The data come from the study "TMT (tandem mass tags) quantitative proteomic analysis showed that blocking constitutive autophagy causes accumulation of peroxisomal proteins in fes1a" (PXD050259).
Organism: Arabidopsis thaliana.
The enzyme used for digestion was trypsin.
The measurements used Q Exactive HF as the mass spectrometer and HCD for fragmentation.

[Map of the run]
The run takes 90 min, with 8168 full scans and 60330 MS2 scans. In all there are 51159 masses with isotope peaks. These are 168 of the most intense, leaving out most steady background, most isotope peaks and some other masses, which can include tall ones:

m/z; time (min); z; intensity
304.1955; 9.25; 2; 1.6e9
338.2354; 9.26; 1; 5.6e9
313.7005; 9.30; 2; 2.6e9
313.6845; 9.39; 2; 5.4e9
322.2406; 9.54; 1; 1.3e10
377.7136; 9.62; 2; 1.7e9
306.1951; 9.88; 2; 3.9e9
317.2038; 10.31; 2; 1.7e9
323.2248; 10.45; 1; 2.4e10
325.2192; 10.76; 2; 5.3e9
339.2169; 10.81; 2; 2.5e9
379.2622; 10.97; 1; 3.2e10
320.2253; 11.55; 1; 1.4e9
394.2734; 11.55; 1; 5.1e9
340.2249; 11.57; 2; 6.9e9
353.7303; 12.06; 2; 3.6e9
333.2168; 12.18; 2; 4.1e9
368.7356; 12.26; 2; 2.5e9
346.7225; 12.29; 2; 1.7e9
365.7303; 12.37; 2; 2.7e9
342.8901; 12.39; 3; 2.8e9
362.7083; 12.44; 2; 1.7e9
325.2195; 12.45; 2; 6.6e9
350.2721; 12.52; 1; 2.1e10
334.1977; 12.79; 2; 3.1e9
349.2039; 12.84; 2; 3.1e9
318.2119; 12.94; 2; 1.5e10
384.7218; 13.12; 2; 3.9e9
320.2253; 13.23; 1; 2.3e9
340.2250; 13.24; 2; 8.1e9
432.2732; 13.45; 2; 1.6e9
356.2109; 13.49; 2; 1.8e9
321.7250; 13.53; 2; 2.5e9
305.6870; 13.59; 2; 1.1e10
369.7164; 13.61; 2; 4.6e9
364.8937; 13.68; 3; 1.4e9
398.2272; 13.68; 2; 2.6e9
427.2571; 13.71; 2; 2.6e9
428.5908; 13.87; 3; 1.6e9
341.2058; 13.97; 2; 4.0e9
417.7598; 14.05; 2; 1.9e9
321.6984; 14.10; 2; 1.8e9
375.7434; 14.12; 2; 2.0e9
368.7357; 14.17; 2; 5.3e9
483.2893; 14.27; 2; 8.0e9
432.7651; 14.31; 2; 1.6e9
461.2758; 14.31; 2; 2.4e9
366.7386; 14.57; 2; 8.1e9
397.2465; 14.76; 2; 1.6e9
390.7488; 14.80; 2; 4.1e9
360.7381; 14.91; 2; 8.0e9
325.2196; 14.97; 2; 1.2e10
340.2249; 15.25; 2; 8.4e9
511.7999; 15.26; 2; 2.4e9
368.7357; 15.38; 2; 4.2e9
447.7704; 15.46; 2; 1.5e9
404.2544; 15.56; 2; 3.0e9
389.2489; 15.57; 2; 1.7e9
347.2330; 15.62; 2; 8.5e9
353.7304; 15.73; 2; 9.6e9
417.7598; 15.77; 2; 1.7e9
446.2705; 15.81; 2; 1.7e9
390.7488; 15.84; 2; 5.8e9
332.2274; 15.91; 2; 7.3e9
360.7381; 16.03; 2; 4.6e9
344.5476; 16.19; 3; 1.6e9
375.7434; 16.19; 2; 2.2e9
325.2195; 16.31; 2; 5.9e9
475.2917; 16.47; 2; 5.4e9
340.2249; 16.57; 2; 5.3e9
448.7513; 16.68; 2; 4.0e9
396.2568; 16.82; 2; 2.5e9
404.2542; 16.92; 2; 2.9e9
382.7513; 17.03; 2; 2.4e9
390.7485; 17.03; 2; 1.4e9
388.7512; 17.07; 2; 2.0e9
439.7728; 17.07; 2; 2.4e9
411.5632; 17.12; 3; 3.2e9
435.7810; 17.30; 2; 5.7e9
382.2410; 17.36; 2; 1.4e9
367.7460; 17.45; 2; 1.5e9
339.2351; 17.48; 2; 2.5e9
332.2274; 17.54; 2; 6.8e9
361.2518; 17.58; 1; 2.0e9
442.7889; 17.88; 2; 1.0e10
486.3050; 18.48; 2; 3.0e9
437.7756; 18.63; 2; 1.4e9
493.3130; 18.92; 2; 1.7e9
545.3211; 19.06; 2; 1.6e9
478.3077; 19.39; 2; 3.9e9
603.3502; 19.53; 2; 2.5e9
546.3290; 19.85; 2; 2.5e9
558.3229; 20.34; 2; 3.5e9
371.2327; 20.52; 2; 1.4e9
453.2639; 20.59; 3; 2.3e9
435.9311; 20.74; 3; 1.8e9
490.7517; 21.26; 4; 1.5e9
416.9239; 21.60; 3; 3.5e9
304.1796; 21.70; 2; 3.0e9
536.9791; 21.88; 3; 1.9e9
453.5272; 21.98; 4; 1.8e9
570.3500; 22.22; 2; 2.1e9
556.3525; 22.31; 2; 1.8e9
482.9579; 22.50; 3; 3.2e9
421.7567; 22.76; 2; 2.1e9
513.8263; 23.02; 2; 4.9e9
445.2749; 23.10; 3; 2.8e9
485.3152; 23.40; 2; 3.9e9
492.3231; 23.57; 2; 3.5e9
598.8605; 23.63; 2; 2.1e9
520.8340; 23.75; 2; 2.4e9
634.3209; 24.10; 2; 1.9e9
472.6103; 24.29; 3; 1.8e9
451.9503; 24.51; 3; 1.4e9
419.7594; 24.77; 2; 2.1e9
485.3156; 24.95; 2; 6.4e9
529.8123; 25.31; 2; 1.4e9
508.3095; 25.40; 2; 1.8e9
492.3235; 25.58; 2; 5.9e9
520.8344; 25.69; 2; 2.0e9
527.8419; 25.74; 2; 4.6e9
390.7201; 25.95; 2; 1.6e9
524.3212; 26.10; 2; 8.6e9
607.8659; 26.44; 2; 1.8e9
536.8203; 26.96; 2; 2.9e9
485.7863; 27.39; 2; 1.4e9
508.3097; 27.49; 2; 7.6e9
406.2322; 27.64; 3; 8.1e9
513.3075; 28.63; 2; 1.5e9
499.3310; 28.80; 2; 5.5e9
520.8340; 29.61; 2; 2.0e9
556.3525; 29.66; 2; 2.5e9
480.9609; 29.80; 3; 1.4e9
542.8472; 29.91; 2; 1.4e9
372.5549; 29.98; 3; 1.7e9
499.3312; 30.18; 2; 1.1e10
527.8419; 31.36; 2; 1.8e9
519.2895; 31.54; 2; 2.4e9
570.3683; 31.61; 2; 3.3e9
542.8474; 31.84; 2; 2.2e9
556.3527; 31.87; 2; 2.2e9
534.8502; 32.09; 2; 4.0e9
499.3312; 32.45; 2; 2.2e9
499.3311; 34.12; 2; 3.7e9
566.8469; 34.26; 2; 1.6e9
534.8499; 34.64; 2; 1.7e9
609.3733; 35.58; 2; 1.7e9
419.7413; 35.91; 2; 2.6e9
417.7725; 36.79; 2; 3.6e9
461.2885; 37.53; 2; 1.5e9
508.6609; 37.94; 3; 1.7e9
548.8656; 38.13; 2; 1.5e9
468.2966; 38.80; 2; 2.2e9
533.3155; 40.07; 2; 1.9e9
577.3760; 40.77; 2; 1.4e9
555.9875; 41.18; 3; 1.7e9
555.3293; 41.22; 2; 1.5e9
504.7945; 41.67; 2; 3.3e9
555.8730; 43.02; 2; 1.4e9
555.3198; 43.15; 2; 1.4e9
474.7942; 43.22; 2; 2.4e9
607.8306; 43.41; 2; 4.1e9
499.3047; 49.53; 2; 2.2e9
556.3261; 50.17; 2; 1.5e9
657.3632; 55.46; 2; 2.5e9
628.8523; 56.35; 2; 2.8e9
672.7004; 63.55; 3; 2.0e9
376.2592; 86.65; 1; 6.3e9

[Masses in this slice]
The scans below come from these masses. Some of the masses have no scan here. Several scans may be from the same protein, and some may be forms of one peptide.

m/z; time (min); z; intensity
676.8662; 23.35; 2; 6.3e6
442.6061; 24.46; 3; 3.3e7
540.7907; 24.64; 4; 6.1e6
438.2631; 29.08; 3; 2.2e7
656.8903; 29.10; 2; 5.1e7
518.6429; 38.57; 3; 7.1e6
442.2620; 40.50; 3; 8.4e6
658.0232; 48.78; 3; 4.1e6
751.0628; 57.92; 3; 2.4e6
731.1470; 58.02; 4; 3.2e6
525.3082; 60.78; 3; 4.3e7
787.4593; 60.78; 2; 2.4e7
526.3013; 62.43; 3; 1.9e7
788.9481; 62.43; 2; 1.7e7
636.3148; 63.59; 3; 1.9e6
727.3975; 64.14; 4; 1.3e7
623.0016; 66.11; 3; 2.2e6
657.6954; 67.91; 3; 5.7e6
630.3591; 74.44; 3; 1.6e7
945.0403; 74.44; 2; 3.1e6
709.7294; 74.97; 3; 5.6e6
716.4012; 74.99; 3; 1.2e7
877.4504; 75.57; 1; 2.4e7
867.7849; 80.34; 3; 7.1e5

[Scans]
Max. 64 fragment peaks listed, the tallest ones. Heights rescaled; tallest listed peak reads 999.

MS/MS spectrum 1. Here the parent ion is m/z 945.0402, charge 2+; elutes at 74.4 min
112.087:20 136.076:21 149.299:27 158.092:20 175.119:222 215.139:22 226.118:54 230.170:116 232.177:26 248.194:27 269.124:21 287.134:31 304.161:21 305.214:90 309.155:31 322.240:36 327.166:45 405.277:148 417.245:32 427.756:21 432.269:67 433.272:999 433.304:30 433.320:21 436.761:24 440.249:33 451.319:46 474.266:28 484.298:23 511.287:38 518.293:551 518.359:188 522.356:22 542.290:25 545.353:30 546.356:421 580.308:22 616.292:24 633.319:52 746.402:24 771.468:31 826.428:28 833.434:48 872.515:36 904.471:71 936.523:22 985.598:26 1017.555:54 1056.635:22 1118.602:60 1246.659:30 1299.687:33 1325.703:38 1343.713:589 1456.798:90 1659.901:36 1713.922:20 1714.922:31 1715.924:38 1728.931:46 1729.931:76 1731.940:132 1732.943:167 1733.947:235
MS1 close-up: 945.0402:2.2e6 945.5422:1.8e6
Explained peaks:
| m/z | ion |
|---|---|
| 433.272 | b(1) |
| 1343.713 | y(12) |
| 518.293 | y(4) |
| 546.356 | b(2) |
| 175.119 | y(1) |
| 518.359 | a(2) |
| 405.277 | a(1) |
| 305.214 | whole tag |
| 1456.798 | y(13) |
| 904.471 | y(8) |
| 1118.602 | y(10) |
| 1017.555 | y(9) |
| 226.118 | int PQ |
| 633.319 | y(5) |
| 833.434 | y(7) |
| 327.166 | int PQT |
| 1325.703 | y(12)-H2O |
| 511.287 | int PQTLA |
| 872.515 | b(5) |
| 440.249 | int IPQT |
| 417.245 | y(3) |
| 309.155 | int PQT-H2O |
| 771.468 | b(4) |
| 287.134 | y(2)-NH3 |
| 1246.659 | y(11) |
| 985.598 | b(6) |
| 616.292 | y(5)-NH3 |
| 746.402 | y(6) |
| 1056.635 | b(7) |
| 936.523 | prec-NH3++ |
| 215.139 | int TL |
| 304.161 | y(2) |
| 158.092 | y(1)-NH3 |
| 112.087 | imm. R-NH3 |
Candidate peptides:
- (tmtpro)-QIPQTLASIDTLER	99%
From: Pre-mRNA-processing factor 19 homolog 2 (PRP19B, O22785)

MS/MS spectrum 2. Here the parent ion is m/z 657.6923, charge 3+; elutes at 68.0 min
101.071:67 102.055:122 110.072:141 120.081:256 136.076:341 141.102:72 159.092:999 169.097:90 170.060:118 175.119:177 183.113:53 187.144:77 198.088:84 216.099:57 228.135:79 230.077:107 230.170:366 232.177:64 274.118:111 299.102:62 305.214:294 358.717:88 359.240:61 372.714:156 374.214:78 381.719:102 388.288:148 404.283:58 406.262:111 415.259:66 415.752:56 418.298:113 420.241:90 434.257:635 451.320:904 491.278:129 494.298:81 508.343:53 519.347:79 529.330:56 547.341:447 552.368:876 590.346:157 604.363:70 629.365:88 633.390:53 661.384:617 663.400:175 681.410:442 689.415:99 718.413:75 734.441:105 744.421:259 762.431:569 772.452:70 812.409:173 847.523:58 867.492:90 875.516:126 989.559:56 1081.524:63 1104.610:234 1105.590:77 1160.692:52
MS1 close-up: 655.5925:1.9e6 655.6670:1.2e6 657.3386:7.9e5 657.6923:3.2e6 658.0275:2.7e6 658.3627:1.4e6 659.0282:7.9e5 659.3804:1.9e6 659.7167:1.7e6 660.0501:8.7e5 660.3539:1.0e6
Explained peaks:
| m/z | ion |
|---|---|
| 159.092 | imm. W |
| 451.320 | y(1) |
| 552.368 | y(2) |
| 434.257 | b(1) |
| 661.384 | b(3) |
| 762.431 | b(4) |
| 547.341 | b(2) |
| 681.410 | y(3) |
| 305.214 | whole tag |
| 744.421 | b(4)-H2O |
| 663.400 | y(3)-H2O |
| 875.516 | b(5) |
| 102.055 | imm. E |
| 406.262 | a(1) |
| 230.077 | int ND |
| 734.441 | a(4) |
| 867.492 | y(4) |
| 198.088 | int NT-H2O |
| 519.347 | a(2) |
| 228.135 | int IN |
| 847.523 | a(5) |
| 216.099 | int NT |
| 529.330 | b(2)-H2O |
| 989.559 | b(6) |
| 633.390 | a(3) |
Candidate peptides:
- (tmtpro)-EINTLNDWETK(tmtpro)	99%
From: Probable steroid-binding protein 3 (MP3, Q9SK39)

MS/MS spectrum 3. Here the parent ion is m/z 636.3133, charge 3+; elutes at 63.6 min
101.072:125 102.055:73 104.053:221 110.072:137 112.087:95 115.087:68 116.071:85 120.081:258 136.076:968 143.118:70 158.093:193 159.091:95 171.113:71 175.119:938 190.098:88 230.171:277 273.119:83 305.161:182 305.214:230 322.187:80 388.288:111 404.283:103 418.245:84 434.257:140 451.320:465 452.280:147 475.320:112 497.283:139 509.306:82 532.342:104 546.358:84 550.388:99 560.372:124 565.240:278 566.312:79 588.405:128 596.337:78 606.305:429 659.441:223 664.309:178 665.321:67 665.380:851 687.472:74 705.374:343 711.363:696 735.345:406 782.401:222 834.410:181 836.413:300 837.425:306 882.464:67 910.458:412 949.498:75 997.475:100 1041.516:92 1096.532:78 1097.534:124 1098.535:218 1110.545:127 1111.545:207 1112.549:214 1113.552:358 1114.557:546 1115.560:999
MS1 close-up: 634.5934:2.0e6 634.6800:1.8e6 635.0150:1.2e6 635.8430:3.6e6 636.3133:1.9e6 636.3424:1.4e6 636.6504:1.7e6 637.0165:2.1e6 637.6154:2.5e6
Explained peaks:
| m/z | ion |
|---|---|
| 136.076 | imm. Y |
| 175.119 | y(1) |
| 711.363 | b(4) |
| 910.458 | b(6) |
| 735.345 | y(7) |
| 565.240 | y(5) |
| 120.081 | imm. F |
| 305.214 | whole tag |
| 782.401 | b(5) |
| 104.053 | imm. M |
| 158.093 | y(1)-NH3 |
| 834.410 | y(8) |
| 664.309 | y(6) |
| 452.280 | b(1) |
| 101.072 | imm. Q |
| 997.475 | y(9) |
| 112.087 | imm. R-NH3 |
| 273.119 | y(2)-NH3 |
| 509.306 | b(2) |
| 596.337 | b(3) |
| 882.464 | a(6) |
Candidate peptides:
- (tmtpro)-FGSDAQYVAVGSMDR	99%
From: Pre-mRNA-processing factor 19 homolog 2 (PRP19B, O22785)
Probable co-eluting peptide: (tmtpro)-EGDVMLFR (2+), giving y(2) 322.187, y(4) 566.312, b(3) 606.305, y(5) 665.380, b(4) 705.374, b(5) 836.413, y(7) 837.425, b(6) 949.498

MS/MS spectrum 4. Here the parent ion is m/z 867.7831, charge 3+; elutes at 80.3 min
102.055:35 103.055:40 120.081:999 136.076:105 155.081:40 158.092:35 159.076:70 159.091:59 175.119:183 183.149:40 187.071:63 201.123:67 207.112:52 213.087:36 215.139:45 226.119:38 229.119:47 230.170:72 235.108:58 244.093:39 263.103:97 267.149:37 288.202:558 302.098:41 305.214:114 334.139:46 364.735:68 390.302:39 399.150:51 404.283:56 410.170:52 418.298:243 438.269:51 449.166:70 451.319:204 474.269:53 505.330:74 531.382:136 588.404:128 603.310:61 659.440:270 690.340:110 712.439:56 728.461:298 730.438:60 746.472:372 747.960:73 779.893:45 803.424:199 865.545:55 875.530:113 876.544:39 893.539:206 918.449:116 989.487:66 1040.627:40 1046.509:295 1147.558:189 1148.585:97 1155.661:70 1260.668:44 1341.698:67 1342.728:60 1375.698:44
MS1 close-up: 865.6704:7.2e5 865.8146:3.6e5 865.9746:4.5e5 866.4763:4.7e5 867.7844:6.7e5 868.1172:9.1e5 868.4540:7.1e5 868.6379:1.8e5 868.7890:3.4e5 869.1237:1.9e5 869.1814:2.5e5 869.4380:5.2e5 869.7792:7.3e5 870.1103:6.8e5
Explained peaks:
| m/z | ion |
|---|---|
| 120.081 | imm. F |
| 288.202 | y(2) |
| 746.472 | b(5) |
| 728.461 | b(5)-H2O |
| 1046.509 | y(10) |
| 659.440 | b(4) |
| 418.298 | b(1) |
| 893.539 | b(6) |
| 803.424 | y(7) |
| 1147.558 | y(11) |
| 175.119 | y(1) |
| 531.382 | b(2) |
| 588.404 | b(3) |
| 918.449 | y(8) |
| 305.214 | whole tag |
| 875.530 | b(6)-H2O |
| 690.340 | y(6) |
| 263.103 | int FD |
| 449.166 | int FDAD |
| 159.076 | int AS |
| 201.123 | int LS |
| 1341.698 | b(10) |
| 989.487 | y(9) |
| 187.071 | int DA |
| 603.310 | y(5) |
| 235.108 | int SF |
| 865.545 | a(6) |
| 474.269 | y(4) |
| 207.112 | int SF-CO |
| 410.170 | int FFD |
| 229.119 | int DL |
| 334.139 | int FDA |
| 215.139 | int LT |
| 302.098 | int DAD |
| 244.093 | int GAD |
| 390.302 | a(1) |
| 158.092 | y(1)-NH3 |
| 102.055 | imm. E |
Candidate peptides:
- (tmtpro)-LLGASFFDADLTGADLSEADLR	99%
From: Thylakoid lumenal 15 kDa protein 1, chloroplastic (At2g44920, O22160)

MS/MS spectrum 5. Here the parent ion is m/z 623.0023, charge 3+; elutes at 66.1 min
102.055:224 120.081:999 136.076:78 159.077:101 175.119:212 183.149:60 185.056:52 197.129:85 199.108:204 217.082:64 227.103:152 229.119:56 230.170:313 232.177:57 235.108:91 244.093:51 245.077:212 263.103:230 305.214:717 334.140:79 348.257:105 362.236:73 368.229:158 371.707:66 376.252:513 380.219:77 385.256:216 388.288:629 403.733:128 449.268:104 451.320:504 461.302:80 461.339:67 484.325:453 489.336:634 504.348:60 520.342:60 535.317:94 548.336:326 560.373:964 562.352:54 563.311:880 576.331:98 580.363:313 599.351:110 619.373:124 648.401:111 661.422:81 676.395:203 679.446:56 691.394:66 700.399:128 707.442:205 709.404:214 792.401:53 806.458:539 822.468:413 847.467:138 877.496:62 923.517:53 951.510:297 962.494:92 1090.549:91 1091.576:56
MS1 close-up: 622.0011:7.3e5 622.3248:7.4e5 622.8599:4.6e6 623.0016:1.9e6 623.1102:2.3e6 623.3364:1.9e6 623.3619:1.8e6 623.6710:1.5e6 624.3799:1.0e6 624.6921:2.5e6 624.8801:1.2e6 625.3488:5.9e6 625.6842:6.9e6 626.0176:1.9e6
Explained peaks:
| m/z | ion |
|---|---|
| 120.081 | imm. F |
| 563.311 | b(3) |
| 305.214 | whole tag |
| 484.325 | y(4) |
| 385.256 | y(3) |
| 175.119 | y(1) |
| 676.395 | b(4) |
| 368.229 | y(3)-NH3 |
| 847.467 | y(7) |
| 700.399 | y(6) |
| 648.401 | a(4) |
| 599.351 | y(5) |
| 449.268 | b(2) |
| 535.317 | a(3) |
| 962.494 | y(8) |
| 1090.549 | y(10) |
| 334.140 | int ADF |
| 362.236 | b(1) |
| 244.093 | int GAD |
Candidate peptides:
- (tmtpro)-GSNITGADFTDVPLR	99%
From: Thylakoid lumenal 15 kDa protein 1, chloroplastic (At2g44920, O22160)
Probable co-eluting peptide: (tmtpro)-AIAFDEIDK(tmtpro)APEEK(tmtpro) (4+), giving y(1) 451.320, b(2) 489.336, b(3) 560.373, y(2) 580.363, b(4) 707.442, y(3) 709.404, y(4) 806.458, b(5) 822.468, y(5) 877.496, b(6) 951.510

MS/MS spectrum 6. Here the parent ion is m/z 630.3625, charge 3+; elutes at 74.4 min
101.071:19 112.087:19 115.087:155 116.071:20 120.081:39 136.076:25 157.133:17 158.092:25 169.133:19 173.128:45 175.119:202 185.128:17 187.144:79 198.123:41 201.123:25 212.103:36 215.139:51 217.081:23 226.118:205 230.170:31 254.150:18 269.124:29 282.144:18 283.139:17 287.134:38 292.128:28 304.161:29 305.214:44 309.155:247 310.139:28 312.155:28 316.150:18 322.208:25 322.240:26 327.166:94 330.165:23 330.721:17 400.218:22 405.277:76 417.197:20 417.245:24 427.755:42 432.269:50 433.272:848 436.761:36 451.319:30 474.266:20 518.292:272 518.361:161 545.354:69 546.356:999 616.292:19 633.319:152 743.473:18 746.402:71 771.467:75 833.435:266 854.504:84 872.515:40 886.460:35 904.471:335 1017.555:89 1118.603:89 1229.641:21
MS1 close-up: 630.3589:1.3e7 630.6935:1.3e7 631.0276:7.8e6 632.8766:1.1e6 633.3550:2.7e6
Same neutral mass as scan 1, at another charge and at about the same time. Recurring here: that scan's y(3), y(4), y(5), y(6), y(7), y(8), y(9) and y(10).
Explained peaks:
| m/z | ion |
|---|---|
| 546.356 | b(2) |
| 433.272 | b(1) |
| 904.471 | y(8) |
| 518.292 | y(4) |
| 833.435 | y(7) |
| 309.155 | int PQT-H2O |
| 226.118 | int PQ |
| 175.119 | y(1) |
| 518.361 | a(2) |
| 633.319 | y(5) |
| 327.166 | int PQT |
| 1118.603 | y(10) |
| 1017.555 | y(9) |
| 854.504 | b(5)-H2O |
| 187.144 | int TL-CO |
| 405.277 | a(1) |
| 771.467 | b(4) |
| 746.402 | y(6) |
| 215.139 | int TL |
| 173.128 | int SI-CO |
| 305.214 | whole tag |
| 198.123 | int PQ-CO |
| 872.515 | b(5) |
| 287.134 | y(2)-NH3 |
| 886.460 | y(8)-H2O |
| 304.161 | y(2) |
| 312.155 | int IDT-H2O |
| 158.092 | y(1)-NH3 |
| 201.123 | int SI |
| 417.245 | y(3) |
| 330.165 | int IDT |
| 217.081 | int DT |
| 400.218 | y(3)-NH3 |
| 1229.641 | y(11)-NH3 |
| 417.197 | int SIDT |
| 101.071 | imm. Q |
| 112.087 | imm. R-NH3 |
| 616.292 | y(5)-NH3 |
| 316.150 | int SID |
| 743.473 | a(4) |
| 185.128 | int LA |
| 157.133 | int LA-CO |
Candidate peptides:
- (tmtpro)-QIPQTLASIDTLER	99%
From: Pre-mRNA-processing factor 19 homolog 2 (PRP19B, O22785)

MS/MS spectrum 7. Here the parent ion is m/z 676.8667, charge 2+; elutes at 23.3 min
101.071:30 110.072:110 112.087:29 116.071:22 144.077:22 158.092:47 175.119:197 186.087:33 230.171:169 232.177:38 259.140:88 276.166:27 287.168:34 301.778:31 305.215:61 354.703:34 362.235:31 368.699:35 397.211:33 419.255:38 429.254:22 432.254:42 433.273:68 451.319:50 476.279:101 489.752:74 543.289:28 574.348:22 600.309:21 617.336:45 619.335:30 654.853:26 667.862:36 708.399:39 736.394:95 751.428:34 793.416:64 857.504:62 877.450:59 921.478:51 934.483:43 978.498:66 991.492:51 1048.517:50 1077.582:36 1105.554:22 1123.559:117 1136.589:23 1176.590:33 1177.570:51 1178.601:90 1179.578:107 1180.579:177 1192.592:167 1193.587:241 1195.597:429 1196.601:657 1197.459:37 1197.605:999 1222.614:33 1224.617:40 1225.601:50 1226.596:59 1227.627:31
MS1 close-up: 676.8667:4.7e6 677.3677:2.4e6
Explained peaks:
| m/z | ion |
|---|---|
| 175.119 | y(1) |
| 476.279 | b(3) |
| 736.394 | b(5) |
| 1178.601 | b(10) |
| 259.140 | y(2)-NH3 |
| 978.498 | b(8) |
| 793.416 | b(6) |
| 305.215 | whole tag |
| 877.450 | y(8) |
| 921.478 | b(7) |
| 991.492 | y(10) |
| 158.092 | y(1)-NH3 |
| 617.336 | y(6) |
| 934.483 | y(9) |
| 432.254 | y(4) |
| 708.399 | a(5) |
| 419.255 | b(2) |
| 667.862 | prec-H2O++ |
| 362.235 | b(1) |
| 101.071 | imm. Q |
| 112.087 | imm. R-NH3 |
| 543.289 | y(5)-NH3 |
| 276.166 | y(2) |
| 600.309 | y(6)-NH3 |
Candidate peptides:
- (tmtpro)-GGGPYGQGVTR	99%
From: Thylakoid lumenal 15 kDa protein 1, chloroplastic (At2g44920, O22160)

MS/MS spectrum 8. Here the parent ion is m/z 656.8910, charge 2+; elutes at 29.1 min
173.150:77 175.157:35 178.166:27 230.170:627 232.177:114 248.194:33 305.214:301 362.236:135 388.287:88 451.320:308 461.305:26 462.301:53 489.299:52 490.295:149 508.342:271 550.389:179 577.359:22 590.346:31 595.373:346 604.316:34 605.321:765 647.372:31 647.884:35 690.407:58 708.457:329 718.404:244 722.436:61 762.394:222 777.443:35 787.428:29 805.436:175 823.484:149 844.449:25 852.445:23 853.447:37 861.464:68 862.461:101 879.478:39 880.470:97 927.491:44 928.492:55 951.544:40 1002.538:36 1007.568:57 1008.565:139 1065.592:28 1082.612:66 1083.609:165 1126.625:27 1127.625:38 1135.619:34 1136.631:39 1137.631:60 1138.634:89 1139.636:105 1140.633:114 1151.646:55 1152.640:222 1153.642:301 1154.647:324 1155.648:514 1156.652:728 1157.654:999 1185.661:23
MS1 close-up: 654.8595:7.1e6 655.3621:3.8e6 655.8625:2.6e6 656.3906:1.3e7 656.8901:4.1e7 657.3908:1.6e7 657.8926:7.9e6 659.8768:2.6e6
Explained peaks:
| m/z | ion |
|---|---|
| 605.321 | b(3) |
| 595.373 | y(3) |
| 708.457 | y(4) |
| 451.320 | y(1) |
| 305.214 | whole tag |
| 508.342 | y(2) |
| 718.404 | b(4) |
| 805.436 | b(5) |
| 823.484 | y(5) |
| 490.295 | b(2) |
| 362.236 | b(1) |
| 862.461 | b(6) |
| 690.407 | a(4) |
| 462.301 | a(2) |
| 951.544 | y(6) |
| 647.884 | prec-H2O++ |
| 777.443 | a(5) |
| 787.428 | b(5)-H2O |
| 844.449 | b(6)-H2O |
| 577.359 | y(3)-H2O |
Candidate peptides:
- (tmtpro)-GQDLSGK(tmtpro)	99%
From: Thylakoid lumenal 15 kDa protein 1, chloroplastic (At2g44920, O22160)

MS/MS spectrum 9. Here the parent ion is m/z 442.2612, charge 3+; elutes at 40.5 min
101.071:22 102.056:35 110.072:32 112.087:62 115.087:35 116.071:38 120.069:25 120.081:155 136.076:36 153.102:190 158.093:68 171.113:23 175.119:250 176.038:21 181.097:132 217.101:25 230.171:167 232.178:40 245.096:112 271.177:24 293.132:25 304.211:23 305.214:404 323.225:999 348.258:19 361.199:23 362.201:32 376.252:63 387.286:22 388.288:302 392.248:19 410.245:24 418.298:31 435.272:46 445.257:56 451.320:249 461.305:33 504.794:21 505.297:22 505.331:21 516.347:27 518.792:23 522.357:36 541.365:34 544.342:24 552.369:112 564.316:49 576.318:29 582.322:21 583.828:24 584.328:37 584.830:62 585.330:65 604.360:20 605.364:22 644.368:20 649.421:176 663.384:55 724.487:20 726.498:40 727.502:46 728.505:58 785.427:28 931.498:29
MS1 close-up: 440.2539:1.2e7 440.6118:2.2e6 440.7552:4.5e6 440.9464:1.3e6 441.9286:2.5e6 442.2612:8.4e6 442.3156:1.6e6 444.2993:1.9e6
Explained peaks:
| m/z | ion |
|---|---|
| 305.214 | whole tag |
| 175.119 | y(1) |
| 120.081 | imm. F |
| 158.093 | y(1)-NH3 |
| 376.252 | b(1) |
| 112.087 | imm. R-NH3 |
| 445.257 | b(5)++ |
| 663.384 | y(5) |
| 564.316 | y(4) |
| 435.272 | y(3) |
| 102.056 | imm. E |
| 931.498 | y(7)-NH3 |
| 410.245 | y(6)++ |
| 271.177 | y(2)-NH3 |
| 518.792 | b(6)++ |
| 505.297 | b(2) |
| 644.368 | b(3)-NH3 |
| 348.258 | a(1) |
Candidate peptides:
- (tmtpro)-AERVEFIR isolated at M+1	99%
From: ATP synthase protein MI25 (ATP4, Q04613)

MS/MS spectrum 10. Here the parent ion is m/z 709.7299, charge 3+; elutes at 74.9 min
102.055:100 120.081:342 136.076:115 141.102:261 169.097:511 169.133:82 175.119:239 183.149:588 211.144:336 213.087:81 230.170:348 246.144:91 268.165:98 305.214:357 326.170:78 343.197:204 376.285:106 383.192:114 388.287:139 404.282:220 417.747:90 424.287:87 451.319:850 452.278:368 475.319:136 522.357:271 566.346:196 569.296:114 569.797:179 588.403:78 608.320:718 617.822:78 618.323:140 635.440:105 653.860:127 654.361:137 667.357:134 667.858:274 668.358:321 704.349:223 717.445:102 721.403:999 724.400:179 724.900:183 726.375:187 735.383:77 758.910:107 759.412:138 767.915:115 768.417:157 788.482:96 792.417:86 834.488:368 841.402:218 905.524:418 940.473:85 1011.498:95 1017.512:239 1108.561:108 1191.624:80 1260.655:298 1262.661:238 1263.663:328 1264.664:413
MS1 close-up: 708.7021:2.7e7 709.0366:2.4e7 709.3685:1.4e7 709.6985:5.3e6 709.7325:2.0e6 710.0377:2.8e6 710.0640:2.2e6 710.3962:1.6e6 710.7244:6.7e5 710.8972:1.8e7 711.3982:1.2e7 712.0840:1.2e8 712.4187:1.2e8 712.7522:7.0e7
Explained peaks:
| m/z | ion |
|---|---|
| 721.403 | b(4) |
| 451.319 | y(1) |
| 608.320 | b(3) |
| 905.524 | b(6) |
| 834.488 | b(5) |
| 305.214 | whole tag |
| 841.402 | y(4) |
| 566.346 | y(2) |
| 726.375 | y(3) |
| 383.192 | int PAVD |
| 1108.561 | y(7) |
| 268.165 | int PAV |
| 940.473 | y(5) |
Candidate peptides:
- (tmtpro)-STDLLALPAVDC(cam)DK(tmtpro) isolated at M+1	99%
From: Protein transport protein SEC24 A (SEC24A, Q9SFU0)

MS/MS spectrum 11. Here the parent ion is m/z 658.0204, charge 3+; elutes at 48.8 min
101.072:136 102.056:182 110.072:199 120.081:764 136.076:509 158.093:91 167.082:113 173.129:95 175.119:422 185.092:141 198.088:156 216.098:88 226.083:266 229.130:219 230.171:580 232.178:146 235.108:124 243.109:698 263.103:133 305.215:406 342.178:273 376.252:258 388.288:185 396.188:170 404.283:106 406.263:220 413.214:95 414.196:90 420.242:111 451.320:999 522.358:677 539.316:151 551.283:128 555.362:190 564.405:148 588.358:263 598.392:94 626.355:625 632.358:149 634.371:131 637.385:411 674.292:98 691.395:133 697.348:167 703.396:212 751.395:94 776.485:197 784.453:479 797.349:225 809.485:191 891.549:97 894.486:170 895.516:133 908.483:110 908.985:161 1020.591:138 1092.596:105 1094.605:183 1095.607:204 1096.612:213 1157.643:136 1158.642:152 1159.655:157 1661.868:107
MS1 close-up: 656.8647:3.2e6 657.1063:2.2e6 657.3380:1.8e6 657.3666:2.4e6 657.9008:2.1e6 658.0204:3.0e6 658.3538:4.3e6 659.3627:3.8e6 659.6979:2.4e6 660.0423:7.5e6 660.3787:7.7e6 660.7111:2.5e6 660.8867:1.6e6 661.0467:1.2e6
Explained peaks:
| m/z | ion |
|---|---|
| 451.320 | y(1) |
| 305.215 | whole tag |
| 588.358 | y(7)++ |
| 797.349 | b(4) |
| 776.485 | y(4)-H2O |
| 102.056 | imm. E |
| 101.072 | imm. Q |
| 551.283 | b(2) |
| 891.549 | y(5) |
Candidate peptides:
- (tmtpro)-MDMDQRPELTK(tmtpro)	85%
- anything else	15%
From: Protein transport protein SEC24 A (SEC24A, Q9SFU0)

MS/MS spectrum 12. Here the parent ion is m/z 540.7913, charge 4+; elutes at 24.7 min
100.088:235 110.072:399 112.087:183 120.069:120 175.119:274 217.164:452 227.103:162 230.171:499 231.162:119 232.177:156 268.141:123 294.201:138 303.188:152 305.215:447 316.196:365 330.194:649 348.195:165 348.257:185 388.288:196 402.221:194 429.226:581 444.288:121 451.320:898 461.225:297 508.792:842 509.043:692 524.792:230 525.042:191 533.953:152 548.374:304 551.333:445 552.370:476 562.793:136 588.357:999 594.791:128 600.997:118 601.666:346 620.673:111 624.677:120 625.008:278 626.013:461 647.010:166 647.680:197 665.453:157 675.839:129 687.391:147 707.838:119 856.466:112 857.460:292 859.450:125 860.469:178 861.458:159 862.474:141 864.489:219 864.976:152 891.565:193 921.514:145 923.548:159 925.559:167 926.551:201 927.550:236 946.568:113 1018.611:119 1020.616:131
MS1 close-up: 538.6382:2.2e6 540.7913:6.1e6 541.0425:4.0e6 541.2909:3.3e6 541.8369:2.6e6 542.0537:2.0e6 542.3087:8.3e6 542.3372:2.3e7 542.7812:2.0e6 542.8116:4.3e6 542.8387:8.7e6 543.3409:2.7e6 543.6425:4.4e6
Explained peaks:
| m/z | ion |
|---|---|
| 588.357 | y(7)++ |
| 451.320 | y(1) |
| 552.370 | y(2) |
| 305.215 | whole tag |
| 524.792 | prec-CH4SO++++ |
| 525.042 | prec-CH4SO++++ 13C |
| 112.087 | imm. R-NH3 |
| 665.453 | y(3) |
| 231.162 | b(1)++ |
Candidate peptides:
- (tmtpro)-RM(ox)DM(ox)DQRPELTK(tmtpro)	90%
From: Protein transport protein SEC24 A (SEC24A, Q9SFU0)

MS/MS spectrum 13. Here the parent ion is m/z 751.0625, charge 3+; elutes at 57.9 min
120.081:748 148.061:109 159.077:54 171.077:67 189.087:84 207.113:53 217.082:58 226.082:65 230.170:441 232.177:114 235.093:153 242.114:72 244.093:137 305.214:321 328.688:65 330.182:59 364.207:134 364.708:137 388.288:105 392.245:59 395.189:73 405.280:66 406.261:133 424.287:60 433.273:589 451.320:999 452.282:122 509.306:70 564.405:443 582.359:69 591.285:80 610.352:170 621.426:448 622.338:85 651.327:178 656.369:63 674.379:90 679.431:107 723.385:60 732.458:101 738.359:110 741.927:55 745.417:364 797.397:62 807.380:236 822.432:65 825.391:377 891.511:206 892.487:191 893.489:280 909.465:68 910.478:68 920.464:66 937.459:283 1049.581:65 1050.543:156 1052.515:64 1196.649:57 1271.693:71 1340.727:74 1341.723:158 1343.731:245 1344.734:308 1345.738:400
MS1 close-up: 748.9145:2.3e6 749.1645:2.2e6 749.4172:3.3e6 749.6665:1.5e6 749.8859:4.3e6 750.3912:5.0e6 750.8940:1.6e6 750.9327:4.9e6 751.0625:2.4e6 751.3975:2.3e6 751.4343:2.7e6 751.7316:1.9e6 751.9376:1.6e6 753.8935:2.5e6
Explained peaks:
| m/z | ion |
|---|---|
| 451.320 | y(1) |
| 120.081 | imm. F |
| 621.426 | y(3) |
| 564.405 | y(2) |
| 825.391 | b(6) |
| 305.214 | whole tag |
| 807.380 | b(6)-H2O |
| 651.327 | b(4) |
| 738.359 | b(5) |
| 732.458 | y(4)-NH3 |
| 920.464 | b(7)-H2O |
| 1052.515 | b(8) |
| 797.397 | a(6) |
| 392.245 | b(1) |
Candidate peptides:
- (tmtpro)-SSGDSSINESSFQGLK(tmtpro)	99%
From: Protein SWEETIE (SWEETIE, F4HRS2)

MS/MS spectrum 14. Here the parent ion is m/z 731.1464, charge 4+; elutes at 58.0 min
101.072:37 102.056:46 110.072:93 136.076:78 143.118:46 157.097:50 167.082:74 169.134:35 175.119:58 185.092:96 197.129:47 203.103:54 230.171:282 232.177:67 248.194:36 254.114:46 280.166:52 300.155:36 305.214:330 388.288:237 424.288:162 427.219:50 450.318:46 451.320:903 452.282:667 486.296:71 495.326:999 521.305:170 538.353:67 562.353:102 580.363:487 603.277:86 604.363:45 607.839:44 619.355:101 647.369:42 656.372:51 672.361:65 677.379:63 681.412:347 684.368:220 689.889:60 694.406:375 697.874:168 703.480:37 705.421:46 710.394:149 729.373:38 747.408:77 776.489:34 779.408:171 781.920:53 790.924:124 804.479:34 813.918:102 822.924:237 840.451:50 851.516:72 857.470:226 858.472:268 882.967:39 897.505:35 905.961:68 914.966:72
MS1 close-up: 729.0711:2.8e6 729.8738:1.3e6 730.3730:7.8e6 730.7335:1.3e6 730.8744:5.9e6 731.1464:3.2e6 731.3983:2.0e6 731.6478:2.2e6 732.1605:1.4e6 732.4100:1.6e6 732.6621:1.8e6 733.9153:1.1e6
Explained peaks:
| m/z | ion |
|---|---|
| 451.320 | y(1) |
| 580.363 | y(2) |
| 681.412 | y(3) |
| 305.214 | whole tag |
| 822.924 | b(9)++ |
| 779.408 | b(8)++ |
| 562.353 | y(2)-H2O |
| 813.918 | b(9)-H2O++ |
| 851.516 | y(5) |
| 914.966 | b(11)++ |
| 486.296 | b(3)++ |
| 905.961 | b(11)-H2O++ |
| 672.361 | b(6)++ |
| 427.219 | int PSLE |
| 102.056 | imm. E |
| 607.839 | b(5)++ |
| 300.155 | int LEG |
| 776.489 | y(4)-H2O |
Candidate peptides:
- (tmtpro)-M(ox)SK(tmtpro)NEEDVSPSLEGLTEK(tmtpro)	99%
From: Probable steroid-binding protein 3 (MP3, Q9SK39)

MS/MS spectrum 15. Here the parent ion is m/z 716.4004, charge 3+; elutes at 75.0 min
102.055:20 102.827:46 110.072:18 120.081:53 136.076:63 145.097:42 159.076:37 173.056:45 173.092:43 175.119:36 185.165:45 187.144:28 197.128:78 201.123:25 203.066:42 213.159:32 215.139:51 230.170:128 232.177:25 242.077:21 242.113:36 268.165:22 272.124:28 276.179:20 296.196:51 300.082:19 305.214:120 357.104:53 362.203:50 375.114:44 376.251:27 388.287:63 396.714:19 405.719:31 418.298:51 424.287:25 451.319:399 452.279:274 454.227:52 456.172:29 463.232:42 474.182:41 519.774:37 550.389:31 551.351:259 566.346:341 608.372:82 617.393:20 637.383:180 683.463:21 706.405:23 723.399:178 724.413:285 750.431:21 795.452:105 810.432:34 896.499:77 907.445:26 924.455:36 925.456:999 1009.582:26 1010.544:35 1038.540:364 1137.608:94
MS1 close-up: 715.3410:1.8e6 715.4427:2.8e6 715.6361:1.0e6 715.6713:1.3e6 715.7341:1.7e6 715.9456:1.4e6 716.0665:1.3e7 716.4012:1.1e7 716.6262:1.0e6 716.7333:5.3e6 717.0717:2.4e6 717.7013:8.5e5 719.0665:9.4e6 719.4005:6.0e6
Explained peaks:
| m/z | ion |
|---|---|
| 925.456 | b(6) |
| 451.319 | y(1) |
| 1038.540 | b(7) |
| 566.346 | y(2) |
| 724.413 | y(4) |
| 452.279 | b(1) |
| 551.351 | b(2) |
| 637.383 | y(3) |
| 723.399 | b(4) |
| 305.214 | whole tag |
| 795.452 | y(5) |
| 1137.608 | b(8) |
| 608.372 | b(3) |
| 197.128 | int LT-H2O |
| 896.499 | y(6) |
| 120.081 | imm. F |
| 215.139 | int LT |
| 185.165 | int LV-CO |
| 173.056 | int GD |
| 375.114 | int GDSD |
| 173.092 | int TA |
| 145.097 | int TA-CO |
| 203.066 | int DS |
| 159.076 | int AS |
| 1010.544 | a(7) |
| 810.432 | b(5) |
| 213.159 | int LV |
| 272.124 | int VGD |
| 187.144 | int LT-CO |
| 1009.582 | y(7) |
| 907.445 | b(6)-H2O |
| 424.287 | a(1) |
| 706.405 | y(4)-H2O |
Candidate peptides:
- (tmtpro)-FVGDSDLVLTASADK(tmtpro) isolated at M+1	99%
From: Pre-mRNA-processing factor 19 homolog 2 (PRP19B, O22785)

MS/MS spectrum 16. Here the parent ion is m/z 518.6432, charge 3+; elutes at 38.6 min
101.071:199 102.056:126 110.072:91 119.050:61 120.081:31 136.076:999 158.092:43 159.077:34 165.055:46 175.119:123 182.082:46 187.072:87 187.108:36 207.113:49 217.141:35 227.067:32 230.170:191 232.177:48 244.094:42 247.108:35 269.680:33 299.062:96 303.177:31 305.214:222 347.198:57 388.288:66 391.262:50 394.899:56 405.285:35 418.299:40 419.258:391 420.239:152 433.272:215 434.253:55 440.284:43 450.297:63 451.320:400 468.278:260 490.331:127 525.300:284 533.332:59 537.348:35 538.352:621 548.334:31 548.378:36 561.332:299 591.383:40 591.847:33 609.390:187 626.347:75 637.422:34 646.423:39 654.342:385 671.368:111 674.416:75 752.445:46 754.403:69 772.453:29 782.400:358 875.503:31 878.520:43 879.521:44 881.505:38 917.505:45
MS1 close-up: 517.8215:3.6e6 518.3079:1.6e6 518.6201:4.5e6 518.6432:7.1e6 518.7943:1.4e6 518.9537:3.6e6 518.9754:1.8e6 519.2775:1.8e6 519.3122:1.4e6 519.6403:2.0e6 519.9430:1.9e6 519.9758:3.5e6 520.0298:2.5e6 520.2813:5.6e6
Explained peaks:
| m/z | ion |
|---|---|
| 538.352 | y(2) |
| 451.320 | y(1) |
| 561.332 | b(2) |
| 305.214 | whole tag |
| 433.272 | b(1) |
| 101.071 | imm. Q |
| 674.416 | b(3) |
| 533.332 | a(2) |
| 752.445 | y(4) |
| 917.505 | b(5) |
| 646.423 | a(3) |
| 637.422 | y(3) |
| 269.680 | y(2)++ |
Candidate peptides:
- (tmtpro)-QQLQDVSK(tmtpro)	99%
From: Transducin/WD40 repeat-like superfamily protein (At3g53390, F4JAE0)
Probable co-eluting peptide: (tmtpro)-YGEQYASK(tmtpro) (3+), giving b(2) 525.300, y(3) 609.390, b(3) 654.342, y(4) 772.453, b(4) 782.400

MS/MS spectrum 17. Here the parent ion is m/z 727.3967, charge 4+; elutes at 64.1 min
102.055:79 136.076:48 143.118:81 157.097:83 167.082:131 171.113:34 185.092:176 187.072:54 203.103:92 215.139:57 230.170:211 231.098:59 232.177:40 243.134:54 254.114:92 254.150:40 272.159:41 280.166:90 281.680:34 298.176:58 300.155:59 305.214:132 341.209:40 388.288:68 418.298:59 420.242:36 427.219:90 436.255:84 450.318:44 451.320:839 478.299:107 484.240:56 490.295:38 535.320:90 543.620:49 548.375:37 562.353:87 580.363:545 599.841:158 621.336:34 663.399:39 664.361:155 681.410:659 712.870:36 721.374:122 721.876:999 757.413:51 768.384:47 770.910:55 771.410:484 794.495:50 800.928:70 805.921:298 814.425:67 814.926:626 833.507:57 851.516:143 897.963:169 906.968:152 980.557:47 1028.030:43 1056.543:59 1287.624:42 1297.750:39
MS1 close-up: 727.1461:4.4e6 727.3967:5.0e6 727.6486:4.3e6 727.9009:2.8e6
Explained peaks:
| m/z | ion |
|---|---|
| 721.876 | b(7)++ |
| 451.320 | y(1) |
| 681.410 | y(3) |
| 814.926 | b(9)++ |
| 580.363 | y(2) |
| 771.410 | b(8)++ |
| 805.921 | b(9)-H2O++ |
| 185.092 | int SP |
| 897.963 | b(11)-H2O++ |
| 599.841 | b(5)++ |
| 664.361 | b(6)++ |
| 906.968 | b(11)++ |
| 851.516 | y(5) |
| 305.214 | whole tag |
| 167.082 | int SP-H2O |
| 478.299 | b(3)++ |
| 203.103 | int TE-CO |
| 280.166 | int PSL-H2O |
| 535.320 | b(4)++ |
| 427.219 | int PSLE |
| 562.353 | y(2)-H2O |
| 436.255 | b(1) |
| 157.097 | int SP-CO |
| 143.118 | int GL-CO |
| 102.055 | imm. E |
| 300.155 | int LEG |
| 1056.543 | b(14)++ |
| 231.098 | int TE |
| 298.176 | int PSL |
| 833.507 | y(5)-H2O |
| 215.139 | int LT |
| 484.240 | int PSLEG |
| 187.072 | int EG |
| 243.134 | int LE |
| 794.495 | y(4) |
| 980.557 | y(6) |
| 1028.030 | b(13)++ |
| 272.159 | int GLT |
| 254.150 | int GLT-H2O |
| 341.209 | y(3)++ |
| 663.399 | y(3)-H2O |
| 712.870 | b(7)-H2O++ |
| 171.113 | int GL |
| 281.680 | y(2)-H2O++ |
Candidate peptides:
- (tmtpro)-MSK(tmtpro)NEEDVSPSLEGLTEK(tmtpro) isolated at M+1	99%
From: Probable steroid-binding protein 3 (MP3, Q9SK39)

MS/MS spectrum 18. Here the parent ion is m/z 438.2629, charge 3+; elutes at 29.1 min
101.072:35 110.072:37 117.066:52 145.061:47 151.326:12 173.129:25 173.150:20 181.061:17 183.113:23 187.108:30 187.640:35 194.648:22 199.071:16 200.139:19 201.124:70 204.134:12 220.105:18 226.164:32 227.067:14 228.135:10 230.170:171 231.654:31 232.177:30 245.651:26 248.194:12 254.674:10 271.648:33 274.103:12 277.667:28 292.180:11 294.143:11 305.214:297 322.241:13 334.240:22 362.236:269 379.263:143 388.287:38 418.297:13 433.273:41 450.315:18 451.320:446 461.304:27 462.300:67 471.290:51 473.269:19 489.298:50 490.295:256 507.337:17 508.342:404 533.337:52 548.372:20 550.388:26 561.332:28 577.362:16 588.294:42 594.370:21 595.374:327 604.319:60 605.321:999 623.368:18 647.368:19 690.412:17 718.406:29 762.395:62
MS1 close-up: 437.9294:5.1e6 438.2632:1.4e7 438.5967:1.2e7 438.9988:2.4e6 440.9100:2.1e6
Same neutral mass as scan 8, in a different charge state and at about the same time. Recurring here: scan 8's b(1), b(2), b(3), b(4), y(1), y(2) and y(3).
Explained peaks:
| m/z | ion |
|---|---|
| 605.321 | b(3) |
| 451.320 | y(1) |
| 508.342 | y(2) |
| 595.374 | y(3) |
| 305.214 | whole tag |
| 362.236 | b(1) |
| 490.295 | b(2) |
| 201.124 | int LS |
| 462.300 | a(2) |
| 117.066 | int SG-CO |
| 145.061 | int SG |
| 588.294 | b(3)-NH3 |
| 101.072 | imm. Q |
| 226.164 | y(1)++ |
| 718.406 | b(4) |
| 173.129 | int LS-CO |
| 183.113 | int LS-H2O |
| 334.240 | a(1) |
| 473.269 | b(2)-NH3 |
| 690.412 | a(4) |
| 577.362 | y(3)-H2O |
| 254.674 | y(2)++ |
Candidate peptides:
- (tmtpro)-GQDLSGK(tmtpro)	99%
From: Thylakoid lumenal 15 kDa protein 1, chloroplastic (At2g44920, O22160)

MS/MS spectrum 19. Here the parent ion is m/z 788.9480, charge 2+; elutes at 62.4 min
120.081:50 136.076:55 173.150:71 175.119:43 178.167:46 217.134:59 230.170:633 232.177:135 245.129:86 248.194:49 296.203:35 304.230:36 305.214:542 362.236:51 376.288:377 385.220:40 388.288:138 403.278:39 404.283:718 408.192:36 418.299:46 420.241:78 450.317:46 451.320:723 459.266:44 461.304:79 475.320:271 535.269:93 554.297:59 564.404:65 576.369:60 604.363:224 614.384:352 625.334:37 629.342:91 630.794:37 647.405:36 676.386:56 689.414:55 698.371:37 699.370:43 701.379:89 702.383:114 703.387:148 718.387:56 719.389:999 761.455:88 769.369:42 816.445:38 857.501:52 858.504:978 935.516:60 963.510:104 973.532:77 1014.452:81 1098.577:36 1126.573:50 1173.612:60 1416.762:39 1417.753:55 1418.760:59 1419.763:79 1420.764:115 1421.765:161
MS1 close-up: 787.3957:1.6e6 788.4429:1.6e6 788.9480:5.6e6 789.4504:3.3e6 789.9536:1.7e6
Explained peaks:
| m/z | ion |
|---|---|
| 719.389 | b(4) |
| 858.504 | y(4) |
| 451.320 | y(1) |
| 404.283 | b(1) |
| 305.214 | whole tag |
| 376.288 | a(1) |
| 614.384 | y(2) |
| 475.320 | b(2) |
| 604.363 | b(3) |
| 963.510 | b(6) |
| 701.379 | b(4)-H2O |
| 761.455 | y(3) |
| 245.129 | int PF |
| 973.532 | y(5) |
| 1173.612 | y(7) |
| 576.369 | a(3) |
| 935.516 | a(6) |
| 217.134 | int PF-CO |
| 136.076 | imm. Y |
| 120.081 | imm. F |
| 1126.573 | b(7) |
| 816.445 | b(5) |
| 1098.577 | a(7) |
| 408.192 | int PFY |
Candidate peptides:
- (tmtpro)-VAEDPFYK(tmtpro)	99%
From: Protein transport protein SEC24 A (SEC24A, Q9SFU0)

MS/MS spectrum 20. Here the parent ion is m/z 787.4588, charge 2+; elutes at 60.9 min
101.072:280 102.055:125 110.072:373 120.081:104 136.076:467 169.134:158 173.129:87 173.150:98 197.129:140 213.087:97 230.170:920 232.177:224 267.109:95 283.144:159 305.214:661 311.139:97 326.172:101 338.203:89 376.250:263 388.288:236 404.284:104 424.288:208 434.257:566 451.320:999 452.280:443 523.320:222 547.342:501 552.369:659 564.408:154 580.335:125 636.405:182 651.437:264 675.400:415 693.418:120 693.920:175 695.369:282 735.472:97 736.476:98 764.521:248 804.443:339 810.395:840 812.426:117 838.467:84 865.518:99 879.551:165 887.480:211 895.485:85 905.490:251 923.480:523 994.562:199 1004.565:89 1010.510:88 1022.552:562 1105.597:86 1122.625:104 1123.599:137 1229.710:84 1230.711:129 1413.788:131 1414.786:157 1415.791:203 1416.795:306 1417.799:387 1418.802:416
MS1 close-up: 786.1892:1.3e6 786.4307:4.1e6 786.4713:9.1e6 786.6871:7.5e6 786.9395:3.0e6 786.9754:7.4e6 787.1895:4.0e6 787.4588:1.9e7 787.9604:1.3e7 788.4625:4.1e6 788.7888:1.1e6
Explained peaks:
| m/z | ion |
|---|---|
| 451.320 | y(1) |
| 810.395 | b(4) |
| 305.214 | whole tag |
| 552.369 | y(2) |
| 1022.552 | b(6) |
| 923.480 | b(5) |
| 452.280 | b(1) |
| 695.369 | b(3) |
| 101.072 | imm. Q |
| 651.437 | y(3) |
| 764.521 | y(4) |
| 424.288 | a(1) |
| 994.562 | y(6) |
| 879.551 | y(5) |
| 1123.599 | b(7) |
| 580.335 | b(2) |
| 1122.625 | y(7) |
| 120.081 | imm. F |
| 1105.597 | b(7)-H2O |
| 895.485 | a(5) |
Candidate peptides:
- (tmtpro)-FQDDLVTK(tmtpro)	99%
From: ATP synthase protein MI25 (ATP4, Q04613)

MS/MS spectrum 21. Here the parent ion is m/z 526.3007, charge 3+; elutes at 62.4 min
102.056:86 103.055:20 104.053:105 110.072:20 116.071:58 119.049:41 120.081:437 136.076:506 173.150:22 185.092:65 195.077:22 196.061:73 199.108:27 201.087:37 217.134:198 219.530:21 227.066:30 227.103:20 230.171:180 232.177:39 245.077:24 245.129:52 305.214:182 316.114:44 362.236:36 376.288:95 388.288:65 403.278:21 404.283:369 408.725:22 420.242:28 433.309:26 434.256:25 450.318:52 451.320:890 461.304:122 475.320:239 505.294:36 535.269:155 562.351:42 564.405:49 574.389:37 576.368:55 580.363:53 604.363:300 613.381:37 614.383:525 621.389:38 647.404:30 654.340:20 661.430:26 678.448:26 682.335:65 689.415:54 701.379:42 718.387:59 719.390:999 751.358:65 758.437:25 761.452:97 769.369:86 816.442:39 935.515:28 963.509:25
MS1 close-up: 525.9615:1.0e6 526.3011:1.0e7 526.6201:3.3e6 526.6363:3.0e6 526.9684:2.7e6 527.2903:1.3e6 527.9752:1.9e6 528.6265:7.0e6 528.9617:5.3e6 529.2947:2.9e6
The same neutral mass as scan 19, at another charge and at about the same time. Recurring here: that scan's b(2), b(3), b(4), b(5), b(6), y(1), y(2) and y(3).
Explained peaks:
| m/z | ion |
|---|---|
| 719.390 | b(4) |
| 451.320 | y(1) |
| 614.383 | y(2) |
| 136.076 | imm. Y |
| 120.081 | imm. F |
| 404.283 | b(1) |
| 604.363 | b(3) |
| 475.320 | b(2) |
| 217.134 | int PF-CO |
| 305.214 | whole tag |
| 761.452 | y(3) |
| 376.288 | a(1) |
| 102.056 | imm. E |
| 576.368 | a(3) |
| 245.129 | int PF |
| 316.114 | int AED |
| 701.379 | b(4)-H2O |
| 816.442 | b(5) |
| 201.087 | int AE |
| 227.066 | int ED-H2O |
| 935.515 | a(6) |
| 433.309 | y(1)-H2O |
| 963.509 | b(6) |
| 245.077 | int ED |
Candidate peptides:
- (tmtpro)-VAEDPFYK(tmtpro)	99%
From: Protein transport protein SEC24 A (SEC24A, Q9SFU0)

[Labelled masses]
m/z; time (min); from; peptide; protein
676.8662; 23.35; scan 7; (tmtpro)-GGGPYGQGVTR; At2g44920
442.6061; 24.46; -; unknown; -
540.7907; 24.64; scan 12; (tmtpro)-RM(ox)DM(ox)DQRPELTK(tmtpro); SEC24A
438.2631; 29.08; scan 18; (tmtpro)-GQDLSGK(tmtpro); At2g44920
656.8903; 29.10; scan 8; (tmtpro)-GQDLSGK(tmtpro); At2g44920
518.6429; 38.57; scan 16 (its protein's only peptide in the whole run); (tmtpro)-QQLQDVSK(tmtpro); Transducin/WD40 repeat-like superfamily protein (F4JAE0) (rests on one peptide)
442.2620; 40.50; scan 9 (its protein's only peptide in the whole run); (tmtpro)-AERVEFIR isolated at M+1; ATP4 (rests on one peptide)
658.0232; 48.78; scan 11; (tmtpro)-MDMDQRPELTK(tmtpro); SEC24A
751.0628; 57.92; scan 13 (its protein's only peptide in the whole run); (tmtpro)-SSGDSSINESSFQGLK(tmtpro); SWEETIE (rests on one peptide)
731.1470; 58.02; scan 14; (tmtpro)-M(ox)SK(tmtpro)NEEDVSPSLEGLTEK(tmtpro); MP3
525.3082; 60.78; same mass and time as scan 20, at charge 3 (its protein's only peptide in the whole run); (tmtpro)-FQDDLVTK(tmtpro); ATP4 (rests on one peptide)
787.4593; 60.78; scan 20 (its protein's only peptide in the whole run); (tmtpro)-FQDDLVTK(tmtpro); ATP4 (rests on one peptide)
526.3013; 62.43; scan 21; (tmtpro)-VAEDPFYK(tmtpro); SEC24A
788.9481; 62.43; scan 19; (tmtpro)-VAEDPFYK(tmtpro); SEC24A
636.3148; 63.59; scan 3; (tmtpro)-FGSDAQYVAVGSMDR; PRP19B
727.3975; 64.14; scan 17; (tmtpro)-MSK(tmtpro)NEEDVSPSLEGLTEK(tmtpro) isolated at M+1; MP3
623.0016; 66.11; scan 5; (tmtpro)-GSNITGADFTDVPLR; At2g44920
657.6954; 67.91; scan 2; (tmtpro)-EINTLNDWETK(tmtpro); MP3
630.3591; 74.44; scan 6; (tmtpro)-QIPQTLASIDTLER; PRP19B
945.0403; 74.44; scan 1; (tmtpro)-QIPQTLASIDTLER; PRP19B
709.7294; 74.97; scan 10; (tmtpro)-STDLLALPAVDC(cam)DK(tmtpro) isolated at M+1; SEC24A
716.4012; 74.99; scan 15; (tmtpro)-FVGDSDLVLTASADK(tmtpro) isolated at M+1; PRP19B
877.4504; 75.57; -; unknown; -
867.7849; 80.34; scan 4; (tmtpro)-LLGASFFDADLTGADLSEADLR; At2g44920

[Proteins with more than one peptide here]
- Scans 1, 3, 6 and 15: 3 peptides of Pre-mRNA-processing factor 19 homolog 2 (PRP19B, O22785). These scans cover residues 195-208, 272-286 and 488-502 of its 525 residues.
- Scans 2, 14 and 17: 2 peptides of Probable steroid-binding protein 3 (MP3, Q9SK39). These scans cover residues 59-87 of its 100 residues.
- Scans 4, 5, 7, 8 and 18: 4 peptides of Thylakoid lumenal 15 kDa protein 1, chloroplastic (At2g44920, O22160). These scans cover residues 84-101, 128-149 and 181-195 of its 224 residues.
- Scans 9 and 20: 2 peptides of ATP synthase protein MI25 (ATP4, Q04613). These scans cover residues 146-153 and 170-177 of its 192 residues.
- Scans 10, 11, 12, 19 and 21: 4 peptides of Protein transport protein SEC24 A (SEC24A, Q9SFU0). These scans cover residues 416-427, 611-618 and 711-724 of its 1038 residues.